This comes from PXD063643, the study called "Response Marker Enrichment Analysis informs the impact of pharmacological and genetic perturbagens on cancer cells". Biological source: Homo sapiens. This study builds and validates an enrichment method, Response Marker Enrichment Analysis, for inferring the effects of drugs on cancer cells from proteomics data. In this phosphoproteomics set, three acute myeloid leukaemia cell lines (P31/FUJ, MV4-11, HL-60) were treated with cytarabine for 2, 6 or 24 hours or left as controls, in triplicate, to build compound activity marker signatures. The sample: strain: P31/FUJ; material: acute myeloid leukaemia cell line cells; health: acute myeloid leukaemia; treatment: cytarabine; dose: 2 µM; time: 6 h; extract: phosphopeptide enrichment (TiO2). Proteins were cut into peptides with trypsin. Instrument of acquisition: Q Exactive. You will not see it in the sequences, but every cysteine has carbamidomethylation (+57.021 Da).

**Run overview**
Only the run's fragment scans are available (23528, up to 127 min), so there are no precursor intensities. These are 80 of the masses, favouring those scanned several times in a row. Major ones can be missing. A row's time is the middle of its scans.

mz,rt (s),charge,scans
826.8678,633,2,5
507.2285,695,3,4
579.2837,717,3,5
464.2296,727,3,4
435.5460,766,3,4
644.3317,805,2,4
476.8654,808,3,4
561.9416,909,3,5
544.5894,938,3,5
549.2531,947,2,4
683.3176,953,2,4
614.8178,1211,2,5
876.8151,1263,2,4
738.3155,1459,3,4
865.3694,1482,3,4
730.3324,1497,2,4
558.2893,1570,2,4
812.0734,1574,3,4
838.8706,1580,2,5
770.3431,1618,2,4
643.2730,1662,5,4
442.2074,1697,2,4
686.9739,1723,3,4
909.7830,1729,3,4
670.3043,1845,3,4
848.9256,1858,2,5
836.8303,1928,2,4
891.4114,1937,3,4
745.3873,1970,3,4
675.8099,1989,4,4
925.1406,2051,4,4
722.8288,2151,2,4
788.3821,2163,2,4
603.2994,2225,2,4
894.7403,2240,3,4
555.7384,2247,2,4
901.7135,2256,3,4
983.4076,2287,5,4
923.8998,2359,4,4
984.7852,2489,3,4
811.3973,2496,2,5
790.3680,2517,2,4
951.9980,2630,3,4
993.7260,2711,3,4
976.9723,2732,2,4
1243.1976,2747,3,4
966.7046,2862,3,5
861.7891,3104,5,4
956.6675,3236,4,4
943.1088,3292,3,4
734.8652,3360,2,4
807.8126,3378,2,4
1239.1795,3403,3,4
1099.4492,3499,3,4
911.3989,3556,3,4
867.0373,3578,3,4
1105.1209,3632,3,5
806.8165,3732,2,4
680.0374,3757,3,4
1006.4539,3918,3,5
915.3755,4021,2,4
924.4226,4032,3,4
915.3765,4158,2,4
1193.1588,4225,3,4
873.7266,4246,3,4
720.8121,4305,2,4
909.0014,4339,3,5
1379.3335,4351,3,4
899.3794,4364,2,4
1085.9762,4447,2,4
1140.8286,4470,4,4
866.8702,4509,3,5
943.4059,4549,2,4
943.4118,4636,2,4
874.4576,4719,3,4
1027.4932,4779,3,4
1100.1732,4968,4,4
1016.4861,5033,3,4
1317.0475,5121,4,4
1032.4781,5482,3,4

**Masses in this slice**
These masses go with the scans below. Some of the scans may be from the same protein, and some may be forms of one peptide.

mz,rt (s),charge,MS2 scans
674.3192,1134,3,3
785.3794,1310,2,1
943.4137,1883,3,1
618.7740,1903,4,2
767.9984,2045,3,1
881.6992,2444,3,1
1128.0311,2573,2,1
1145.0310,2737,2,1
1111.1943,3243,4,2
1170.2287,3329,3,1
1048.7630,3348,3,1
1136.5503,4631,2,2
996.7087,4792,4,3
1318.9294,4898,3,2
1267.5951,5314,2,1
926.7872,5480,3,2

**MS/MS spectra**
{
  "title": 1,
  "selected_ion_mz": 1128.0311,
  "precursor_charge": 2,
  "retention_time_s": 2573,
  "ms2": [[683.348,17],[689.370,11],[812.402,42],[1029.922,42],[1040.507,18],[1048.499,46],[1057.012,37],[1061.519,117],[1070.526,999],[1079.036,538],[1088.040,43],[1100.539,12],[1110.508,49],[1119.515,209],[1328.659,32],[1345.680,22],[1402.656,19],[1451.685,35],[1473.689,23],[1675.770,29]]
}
Peak identities:
y5: 683.35
y6 +E: 812.40
y8 +LD: 1040.51
b12: 1328.66
y13-H3PO4: 1451.69
b6-NH3: 689.37
b10-H2O: 1110.51
b13-H3PO4: 1345.68
p-H3PO4++: 1079.04
p-NH3++: 1119.52
Rank 1: QRPVPQPS[+79.9663]SASLDEYTLMR [40%]; alternatively QRPVPQPSS[+79.9663]ASLDEYTLMR [25%]; alternatively QRPVPQPSSAS[+79.9663]LDEYTLMR [20%]
Localization is not certain.
Protein: Insulin receptor substrate 2 (IRS2, Q9Y4H2)

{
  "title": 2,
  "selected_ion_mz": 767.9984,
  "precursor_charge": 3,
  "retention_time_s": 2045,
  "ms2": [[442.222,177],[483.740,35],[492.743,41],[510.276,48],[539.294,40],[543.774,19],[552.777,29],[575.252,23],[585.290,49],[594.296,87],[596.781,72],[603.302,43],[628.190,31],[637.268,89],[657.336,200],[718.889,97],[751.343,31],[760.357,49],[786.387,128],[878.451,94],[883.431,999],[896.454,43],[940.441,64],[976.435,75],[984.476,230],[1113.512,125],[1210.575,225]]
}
Peak identities:
y4: 510.28
y5 +F: 657.34
y6 +E: 786.39
y7 +P: 883.43
y7++: 442.22
y8 +T: 984.48
y8++: 492.74
y9 +E: 1113.51
y10 +P: 1210.58
b6: 751.34
y8-H2O++: 483.74
y10-H2O++: 596.78
Rank 1: KRPTS[+79.9663]TSSS[+79.9663]PETPEFSTFR [20%]; alternatively KRPT[+79.9663]STSSS[+79.9663]PETPEFSTFR [15%]; alternatively KRPTSTS[+79.9663]SS[+79.9663]PETPEFSTFR [10%]; alternatively KRPTST[+79.9663]SSS[+79.9663]PETPEFSTFR [10%]; alternatively something unlisted [45%]
Localization is not certain.
Protein: Protein HIDE1 (HIDE1, A8MVS5), if the peptide is right

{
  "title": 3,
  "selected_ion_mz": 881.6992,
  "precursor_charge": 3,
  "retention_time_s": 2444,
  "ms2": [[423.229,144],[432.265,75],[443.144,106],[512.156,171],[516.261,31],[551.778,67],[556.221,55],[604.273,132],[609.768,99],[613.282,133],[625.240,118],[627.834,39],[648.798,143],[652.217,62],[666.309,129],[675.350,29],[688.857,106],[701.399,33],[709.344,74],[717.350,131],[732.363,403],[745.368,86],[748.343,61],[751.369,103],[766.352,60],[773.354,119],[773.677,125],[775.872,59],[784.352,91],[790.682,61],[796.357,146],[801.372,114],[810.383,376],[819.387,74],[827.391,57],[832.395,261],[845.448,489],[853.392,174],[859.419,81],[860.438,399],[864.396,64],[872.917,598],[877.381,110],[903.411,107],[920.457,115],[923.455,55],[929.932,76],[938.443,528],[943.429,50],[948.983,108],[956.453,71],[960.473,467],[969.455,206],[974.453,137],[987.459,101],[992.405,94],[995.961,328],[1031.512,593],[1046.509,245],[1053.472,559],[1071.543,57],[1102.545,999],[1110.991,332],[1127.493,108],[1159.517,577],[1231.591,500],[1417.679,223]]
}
Peak identities:
y3 +ERK: 432.27
y5 +NE: 675.35
y6 +G: 732.36
y7 +L: 845.45
y7++: 423.23
y8 +D: 960.47
y9 +A: 1031.51
y9++: 516.26
y10 +A: 1102.55
y10++: 551.78
y11 +E: 1231.59
y12 +W: 1417.68
y12++: 709.34
y13++ +N: 766.35
y15++ +SS: 853.39
y17++ +LG: 938.44
y18++ +D: 995.96
y19++ +D: 1053.47
y20++ +D: 1110.99
y21++ +P: 1159.52
y14-NH3++: 801.37
y17-NH3++: 929.93
y18-NH3++: 987.46
internal-PDDD: 443.14
internal-PDDDL: 556.22
Rank 1: SAS[+79.9663]PDDDLGSSNWEAADLGNEERK [85%]; alternatively S[+79.9663]ASPDDDLGSSNWEAADLGNEERK [10%]
Localization is not certain.
Protein: Small acidic protein (SMAP, O00193)

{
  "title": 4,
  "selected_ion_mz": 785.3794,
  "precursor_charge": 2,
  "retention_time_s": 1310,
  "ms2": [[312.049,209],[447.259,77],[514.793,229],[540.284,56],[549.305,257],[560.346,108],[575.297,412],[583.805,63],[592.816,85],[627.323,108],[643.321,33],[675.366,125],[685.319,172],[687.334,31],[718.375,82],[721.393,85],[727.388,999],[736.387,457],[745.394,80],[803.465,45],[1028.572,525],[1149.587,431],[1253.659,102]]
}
Peak identities:
y4: 447.26
y5 +L: 560.35
y6 +D: 675.37
y7 +K: 803.47
y9 +PQ: 1028.57
y9++: 514.79
y12++ +SSS[+79.9663]: 685.32
y10-H3PO4++: 549.31
y11-H3PO4++: 592.82
p-H3PO4++: 736.39
Rank 1: SISSS[+79.9663]PQKDLTQAK [95%]
Protein: Ubiquitin-associated protein 2-like (UBAP2L, Q14157)

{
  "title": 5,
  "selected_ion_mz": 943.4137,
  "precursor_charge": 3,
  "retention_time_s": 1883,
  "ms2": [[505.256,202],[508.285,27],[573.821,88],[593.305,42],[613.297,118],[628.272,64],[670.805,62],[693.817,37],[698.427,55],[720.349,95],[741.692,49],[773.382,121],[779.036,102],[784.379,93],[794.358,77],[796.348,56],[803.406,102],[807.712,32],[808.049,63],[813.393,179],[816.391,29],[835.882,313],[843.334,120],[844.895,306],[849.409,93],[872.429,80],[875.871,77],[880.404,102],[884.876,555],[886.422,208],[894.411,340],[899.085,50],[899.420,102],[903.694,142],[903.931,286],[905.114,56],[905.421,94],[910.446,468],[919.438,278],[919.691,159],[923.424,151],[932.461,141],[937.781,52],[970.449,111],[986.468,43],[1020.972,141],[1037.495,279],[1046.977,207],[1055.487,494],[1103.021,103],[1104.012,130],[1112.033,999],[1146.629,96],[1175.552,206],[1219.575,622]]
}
Peak identities:
y4: 508.29
y8++: 505.26
y10++ +TD: 613.30
y11++ +D: 670.81
y13++ +KV: 784.38
y16++ +NEE: 970.45
y17++ +T: 1020.97
y18-H3PO4++: 1055.49
y19-H3PO4++: 1112.03
y21-H3PO4++: 1219.58
Rank 1: YESQLS[+79.9663]TNEEKVDTDDRTEGYLR [95%]
Protein: Zinc transporter ZIP6 (SLC39A6, Q13433)

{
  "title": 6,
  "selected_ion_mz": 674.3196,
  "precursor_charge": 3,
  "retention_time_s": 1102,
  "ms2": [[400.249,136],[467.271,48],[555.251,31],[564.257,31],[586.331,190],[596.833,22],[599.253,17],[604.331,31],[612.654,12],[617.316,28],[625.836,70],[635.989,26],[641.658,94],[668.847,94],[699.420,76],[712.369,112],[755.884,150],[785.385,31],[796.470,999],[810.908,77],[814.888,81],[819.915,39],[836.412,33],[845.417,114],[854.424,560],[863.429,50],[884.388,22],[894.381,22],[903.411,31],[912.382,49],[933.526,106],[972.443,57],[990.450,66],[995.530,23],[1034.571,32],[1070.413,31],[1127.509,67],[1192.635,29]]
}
Peak identities:
y6: 586.33
y7 +I: 699.42
y8 +P: 796.47
y9 +H: 933.53
y9++: 467.27
y10 +T: 1034.57
y12 +SA: 1192.64
y12++: 596.83
y14++ +GS: 668.85
y15++ +S: 712.37
y16++ +S: 755.88
y17++ +Q: 819.92
y18++ +S[+79.9663]: 903.41
y18-H3PO4++: 854.42
b11-H3PO4: 990.45
b11-H2O: 1070.41
b12-H3PO4: 1127.51
b12-H3PO4++: 564.26
b17-H3PO4++: 810.91
p-H3PO4+++: 641.66
Rank 1: SKS[+79.9663]QSSGSSATHPISVPGAR [65%]; alternatively S[+79.9663]KSQSSGSSATHPISVPGAR [30%]
Localization is not certain.
Protein: Insulin receptor substrate 2 (IRS2, Q9Y4H2)

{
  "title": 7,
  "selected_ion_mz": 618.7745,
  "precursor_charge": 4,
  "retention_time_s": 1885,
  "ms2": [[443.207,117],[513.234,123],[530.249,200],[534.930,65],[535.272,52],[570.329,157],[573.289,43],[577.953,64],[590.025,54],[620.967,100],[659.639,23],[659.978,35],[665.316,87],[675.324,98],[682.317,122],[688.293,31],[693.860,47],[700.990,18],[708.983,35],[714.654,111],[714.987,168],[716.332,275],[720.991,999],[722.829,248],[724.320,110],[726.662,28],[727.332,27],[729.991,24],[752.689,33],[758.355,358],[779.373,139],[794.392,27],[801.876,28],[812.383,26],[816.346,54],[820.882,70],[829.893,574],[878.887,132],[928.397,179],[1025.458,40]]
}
Peak identities:
y4: 530.25
y5 +W: 716.33
y7 +PD: 928.40
y8 +P: 1025.46
y8++: 513.23
y11++ +RPA: 675.32
y13+++ +RP: 534.93
y14+++ +E: 577.95
y15+++ +E: 620.97
y18+++ +DSD: 726.66
b12++: 724.32
b15++ +PPD: 878.89
b15-H3PO4++: 829.89
Rank 1: T[+79.9663]LDSDEERPRPAPPDWSHMR [50%]; alternatively TLDS[+79.9663]DEERPRPAPPDWSHMR [40%]
Localization is not certain.
Protein: HIRA-interacting protein 3 (HIRIP3, Q9BW71)

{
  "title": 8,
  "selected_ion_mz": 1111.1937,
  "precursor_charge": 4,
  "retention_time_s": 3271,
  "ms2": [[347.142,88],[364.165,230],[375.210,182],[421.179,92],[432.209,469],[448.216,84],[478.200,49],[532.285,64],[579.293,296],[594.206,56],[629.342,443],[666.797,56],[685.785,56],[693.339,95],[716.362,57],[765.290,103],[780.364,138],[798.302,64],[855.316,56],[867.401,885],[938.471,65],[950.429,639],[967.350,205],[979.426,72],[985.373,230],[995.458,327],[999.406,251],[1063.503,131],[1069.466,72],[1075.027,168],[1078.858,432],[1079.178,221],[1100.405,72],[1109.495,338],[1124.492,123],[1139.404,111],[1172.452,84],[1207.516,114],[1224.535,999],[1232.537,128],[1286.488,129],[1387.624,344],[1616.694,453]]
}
Peak identities: none
Rank 1: none found

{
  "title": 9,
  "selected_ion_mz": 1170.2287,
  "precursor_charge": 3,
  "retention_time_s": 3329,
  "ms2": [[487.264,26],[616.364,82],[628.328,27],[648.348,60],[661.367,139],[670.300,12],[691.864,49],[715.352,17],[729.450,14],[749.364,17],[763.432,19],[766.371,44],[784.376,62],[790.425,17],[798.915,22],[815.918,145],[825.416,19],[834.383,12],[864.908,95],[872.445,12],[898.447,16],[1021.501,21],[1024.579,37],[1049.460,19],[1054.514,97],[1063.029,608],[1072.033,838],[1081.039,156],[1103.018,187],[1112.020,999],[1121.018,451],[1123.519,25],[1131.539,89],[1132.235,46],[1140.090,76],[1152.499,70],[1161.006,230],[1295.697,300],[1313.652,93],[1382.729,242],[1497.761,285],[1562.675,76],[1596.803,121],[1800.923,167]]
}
Peak identities:
y6: 616.36
y7 +L: 729.45
y10 +GTH: 1024.58
y13 +PSS: 1295.70
y13++: 648.35
y14 +S: 1382.73
y14++: 691.86
y15 +D: 1497.76
y16 +V: 1596.80
y16++: 798.92
y17++ +F: 872.45
y18 +G: 1800.92
y21++ +PNL: 1063.03
y23++ +GP: 1140.09
y26++ +PSY: 1313.65
b6: 628.33
b7 +S: 715.35
b8-H3PO4: 784.38
b11-H3PO4: 1131.54
Rank 1: KEELGASS[+79.9663]PSYGPPNLGFVDSPSSGTHLGGLELK at M+1 [85%]; alternatively something unlisted [15%]
Protein: Histone-lysine N-methyltransferase 2D (KMT2D, O14686)

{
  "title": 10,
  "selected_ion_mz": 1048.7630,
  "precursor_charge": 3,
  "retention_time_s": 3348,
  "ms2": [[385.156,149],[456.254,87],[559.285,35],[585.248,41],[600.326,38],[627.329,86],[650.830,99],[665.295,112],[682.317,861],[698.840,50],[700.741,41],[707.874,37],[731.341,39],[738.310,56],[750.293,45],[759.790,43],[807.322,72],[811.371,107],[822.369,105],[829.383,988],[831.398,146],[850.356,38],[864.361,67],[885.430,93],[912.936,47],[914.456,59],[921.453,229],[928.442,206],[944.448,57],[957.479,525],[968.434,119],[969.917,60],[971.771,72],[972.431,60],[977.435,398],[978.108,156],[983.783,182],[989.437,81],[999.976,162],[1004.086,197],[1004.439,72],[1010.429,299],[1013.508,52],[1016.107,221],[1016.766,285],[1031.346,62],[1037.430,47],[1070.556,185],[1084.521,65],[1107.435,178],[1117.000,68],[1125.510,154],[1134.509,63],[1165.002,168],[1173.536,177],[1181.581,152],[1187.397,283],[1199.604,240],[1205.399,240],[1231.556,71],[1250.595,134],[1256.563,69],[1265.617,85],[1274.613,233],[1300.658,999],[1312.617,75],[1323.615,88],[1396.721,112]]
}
Peak identities:
y6: 682.32
y7 +F: 829.38
y8 +K: 957.48
y9 +L: 1070.56
y10 +E: 1199.60
y11 +T: 1300.66
y11++: 650.83
y16++: 921.45
b6: 738.31
y6-NH3: 665.30
y7-H2O: 811.37
y10-H2O: 1181.58
y12-NH3: 1396.72
y16-NH3++: 912.94
b7-H3PO4: 807.32
b9-H2O: 1031.35
b11-H3PO4: 1205.40
p-H3PO4+++: 1016.11
Rank 1: DTYSDRS[+79.9663]GSSS[+79.9663]PDSEITELKFPSINHD [25%]; alternatively DTYSDRS[+79.9663]GS[+79.9663]SSPDSEITELKFPSINHD [20%]; alternatively DTYS[+79.9663]DRSGSSS[+79.9663]PDSEITELKFPSINHD [5%]; alternatively DTYS[+79.9663]DRSGS[+79.9663]SSPDSEITELKFPSINHD [5%]; alternatively something unlisted [45%]
Localization is not certain.
Protein: CTP synthase 1 (CTPS1, P17812), if the peptide is right

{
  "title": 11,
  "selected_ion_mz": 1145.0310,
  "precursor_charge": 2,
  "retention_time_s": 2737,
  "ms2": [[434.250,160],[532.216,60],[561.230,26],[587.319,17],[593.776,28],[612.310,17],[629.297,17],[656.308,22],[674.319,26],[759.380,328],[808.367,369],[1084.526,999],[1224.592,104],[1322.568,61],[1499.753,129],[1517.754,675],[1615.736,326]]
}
Peak identities:
y5: 587.32
y10: 1084.53
y12 +GT[+79.9663]: 1322.57
y15 +PPV: 1615.74
y15++: 808.37
b6: 674.32
y12-H3PO4: 1224.59
y15-H3PO4: 1517.75
y15-H3PO4++: 759.38
b6-H2O: 656.31
internal-PPVGT[+79.9663]: 532.22
Rank 1: ISSEAWPPVGT[+79.9663]PPSSESEPVR [60%]; alternatively something unlisted [40%]
Protein: Hematopoietic lineage cell-specific protein (HCLS1, P14317), if the peptide is right

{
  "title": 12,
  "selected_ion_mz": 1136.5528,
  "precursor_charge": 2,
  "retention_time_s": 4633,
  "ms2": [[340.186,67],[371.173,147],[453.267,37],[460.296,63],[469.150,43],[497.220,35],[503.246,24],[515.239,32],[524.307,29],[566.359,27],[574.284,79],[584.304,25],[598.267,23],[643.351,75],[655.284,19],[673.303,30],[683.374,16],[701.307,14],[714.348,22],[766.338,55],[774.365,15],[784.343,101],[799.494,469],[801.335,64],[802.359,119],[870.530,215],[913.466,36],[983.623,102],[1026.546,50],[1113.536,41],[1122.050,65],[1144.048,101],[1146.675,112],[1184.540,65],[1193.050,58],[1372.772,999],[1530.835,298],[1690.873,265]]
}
Peak identities:
y7: 799.49
y8 +A: 870.53
y9 +L: 983.62
y10 +Y: 1146.68
y12 +PE: 1372.77
y14 +GT: 1530.84
y15 +C: 1690.87
b3 +T[+79.9663]WT: 469.15
b3-H3PO4: 371.17
b6-H3PO4: 701.31
b7-H3PO4: 802.36
internal-PEI: 340.19
internal-PEII: 453.27
internal-PEYL: 503.25
internal-PEYLA: 574.28
Rank 1: T[+79.9663]WTLCGTPEYLAPEIILSK [55%]; alternatively TWT[+79.9663]LCGTPEYLAPEIILSK [40%]
Localization is not certain.
Protein: cAMP-dependent protein kinase catalytic subunit alpha (PRKACA, P17612) (or a close relative)

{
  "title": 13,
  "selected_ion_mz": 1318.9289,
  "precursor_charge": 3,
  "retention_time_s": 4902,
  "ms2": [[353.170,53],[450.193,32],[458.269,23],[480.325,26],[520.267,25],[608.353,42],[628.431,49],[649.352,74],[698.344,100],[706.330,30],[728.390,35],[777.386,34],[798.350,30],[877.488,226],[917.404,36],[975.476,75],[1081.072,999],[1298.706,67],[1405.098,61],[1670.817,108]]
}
Peak identities:
y6: 706.33
y9 +PAT: 975.48
y13++: 698.34
y15++ +AS: 777.39
y6-H3PO4: 608.35
y9-H3PO4: 877.49
y13-H3PO4++: 649.35
y15-H3PO4++: 728.39
Rank 1: [-17.0265]-QIQPS[+79.9663]PPWSYDQSYQYLGSIASPSVHPATPIS[+79.9663]PGR [30%]; alternatively [-17.0265]-QIQPSPPWS[+79.9663]YDQSYQYLGSIASPSVHPATPIS[+79.9663]PGR [5%]; alternatively [-17.0265]-QIQPSPPWSYDQS[+79.9663]YQYLGSIASPSVHPATPIS[+79.9663]PGR [5%]; alternatively something unlisted [60%]
Localization is not certain.
Protein: Runt-related transcription factor 1 (RUNX1, Q01196), if the peptide is right

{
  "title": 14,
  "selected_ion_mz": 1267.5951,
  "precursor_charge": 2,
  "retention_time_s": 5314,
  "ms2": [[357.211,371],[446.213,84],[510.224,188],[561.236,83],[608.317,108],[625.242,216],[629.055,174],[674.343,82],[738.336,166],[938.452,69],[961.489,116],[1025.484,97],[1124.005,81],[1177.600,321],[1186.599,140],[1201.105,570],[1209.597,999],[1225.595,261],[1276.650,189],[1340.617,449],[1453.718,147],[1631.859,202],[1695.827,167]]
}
Peak identities:
y4: 510.22
y5 +D: 625.24
y6 +L: 738.34
y8 +SL: 938.45
y9 +S: 1025.48
y11 +SL: 1225.60
y12 +D: 1340.62
y13 +I: 1453.72
y15 +LE: 1695.83
b3 +EKV: 357.21
y9-CH4SO: 961.49
Rank 1: EKVS[+79.9663]SIDLEIDSLSSLLDDM[+15.9949]TK [50%]; alternatively EKVSS[+79.9663]IDLEIDSLSSLLDDM[+15.9949]TK [40%]
Localization is not certain.
Protein: Zyxin (ZYX, Q15942)

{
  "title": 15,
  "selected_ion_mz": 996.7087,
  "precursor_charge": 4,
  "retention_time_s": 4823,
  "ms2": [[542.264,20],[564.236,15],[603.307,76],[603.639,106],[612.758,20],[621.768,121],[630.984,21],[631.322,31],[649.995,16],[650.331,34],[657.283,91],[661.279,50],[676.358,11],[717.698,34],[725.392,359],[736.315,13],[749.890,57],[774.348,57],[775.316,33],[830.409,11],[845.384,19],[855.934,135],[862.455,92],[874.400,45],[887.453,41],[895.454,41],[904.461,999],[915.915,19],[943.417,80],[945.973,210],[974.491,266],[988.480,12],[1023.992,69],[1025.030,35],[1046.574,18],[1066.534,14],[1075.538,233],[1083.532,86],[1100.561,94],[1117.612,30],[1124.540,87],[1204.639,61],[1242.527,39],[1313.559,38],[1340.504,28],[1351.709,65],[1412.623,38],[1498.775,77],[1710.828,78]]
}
Peak identities:
y7: 725.39
y8 +H: 862.46
y10 +AL: 1046.57
y11 +A: 1117.61
y12 +S: 1204.64
y13 +F: 1351.71
y13++: 676.36
y14 +F: 1498.78
y14++: 749.89
y16++ +PD: 855.93
y17++ +P: 904.46
y17+++: 603.31
y17-H2O++: 895.45
y18-H3PO4++: 945.97
y19-H3PO4++: 974.49
y21-H3PO4++: 1075.54
y17+++ isotope: 603.64
Rank 1: LLPNGDYLNVS[+79.9663]PSDAVTTGT[+79.9663]PPDFFSAALHPGGEPLR at M+1 [60%]; alternatively LLPNGDY[+79.9663]LNVSPSDAVTTGT[+79.9663]PPDFFSAALHPGGEPLR at M+1 [15%]; alternatively LLPNGDYLNVSPS[+79.9663]DAVTTGT[+79.9663]PPDFFSAALHPGGEPLR at M+1 [10%]; alternatively something unlisted [15%]
Localization is not certain.
Protein: Insulin receptor substrate 2 (IRS2, Q9Y4H2)

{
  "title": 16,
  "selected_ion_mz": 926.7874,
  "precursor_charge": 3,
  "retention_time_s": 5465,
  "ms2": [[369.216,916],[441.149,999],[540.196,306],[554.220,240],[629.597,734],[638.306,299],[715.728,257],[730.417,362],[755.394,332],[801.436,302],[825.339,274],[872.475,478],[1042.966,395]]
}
Peak identities:
y7: 730.42
y8 +A: 801.44
y9 +A: 872.48
b4: 369.22
b8: 755.39
b7-H2O: 638.31
Rank 1: [+42.0106]-AAIAASEVLVDSAEEGS[+79.9663]LAAAAELAAQK [50%]; alternatively [+42.0106]-AAIAASEVLVDS[+79.9663]AEEGSLAAAAELAAQK [10%]; alternatively something unlisted [40%]
Localization is not certain.
Protein: Pre-mRNA-splicing factor SYF2 (SYF2, O95926), if the peptide is right

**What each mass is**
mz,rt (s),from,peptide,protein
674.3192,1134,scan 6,SKS[+79.9663]QSSGSSATHPISVPGAR (site uncertain),IRS2
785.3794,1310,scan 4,SISSS[+79.9663]PQKDLTQAK,UBAP2L
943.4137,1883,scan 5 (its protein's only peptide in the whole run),YESQLS[+79.9663]TNEEKVDTDDRTEGYLR,SLC39A6 (rests on one peptide)
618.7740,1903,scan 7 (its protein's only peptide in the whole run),T[+79.9663]LDSDEERPRPAPPDWSHMR (site uncertain),HIRIP3 (rests on one peptide)
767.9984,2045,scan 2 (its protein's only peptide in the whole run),KRPTS[+79.9663]TSSS[+79.9663]PETPEFSTFR (only a guess),"HIDE1, if the peptide is right (rests on one peptide)"
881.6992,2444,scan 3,SAS[+79.9663]PDDDLGSSNWEAADLGNEERK (site uncertain),SMAP
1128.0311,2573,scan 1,QRPVPQPS[+79.9663]SASLDEYTLMR (site uncertain),IRS2
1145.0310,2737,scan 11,ISSEAWPPVGT[+79.9663]PPSSESEPVR (uncertain),"HCLS1, if the peptide is right"
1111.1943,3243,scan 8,no label,-
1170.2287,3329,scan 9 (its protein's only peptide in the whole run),KEELGASS[+79.9663]PSYGPPNLGFVDSPSSGTHLGGLELK at M+1,KMT2D (rests on one peptide)
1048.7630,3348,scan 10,DTYSDRS[+79.9663]GSSS[+79.9663]PDSEITELKFPSINHD (only a guess),"CTPS1, if the peptide is right"
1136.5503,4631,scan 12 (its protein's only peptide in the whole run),T[+79.9663]WTLCGTPEYLAPEIILSK (site uncertain),PRKACA (or a close relative) (rests on one peptide)
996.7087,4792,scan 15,LLPNGDYLNVS[+79.9663]PSDAVTTGT[+79.9663]PPDFFSAALHPGGEPLR at M+1 (site uncertain),IRS2
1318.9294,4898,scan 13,[-17.0265]-QIQPS[+79.9663]PPWSYDQSYQYLGSIASPSVHPATPIS[+79.9663]PGR (only a guess),"RUNX1, if the peptide is right"
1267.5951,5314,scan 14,EKVS[+79.9663]SIDLEIDSLSSLLDDM[+15.9949]TK (site uncertain),ZYX
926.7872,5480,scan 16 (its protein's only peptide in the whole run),[+42.0106]-AAIAASEVLVDSAEEGS[+79.9663]LAAAAELAAQK (only a guess),"SYF2, if the peptide is right (rests on one peptide)"

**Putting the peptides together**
- Scans 1, 6 and 15: 3 peptides of Insulin receptor substrate 2 (IRS2, Q9Y4H2). These scans cover residues 304-323, 584-602 and 760-796 of its 1338 residues.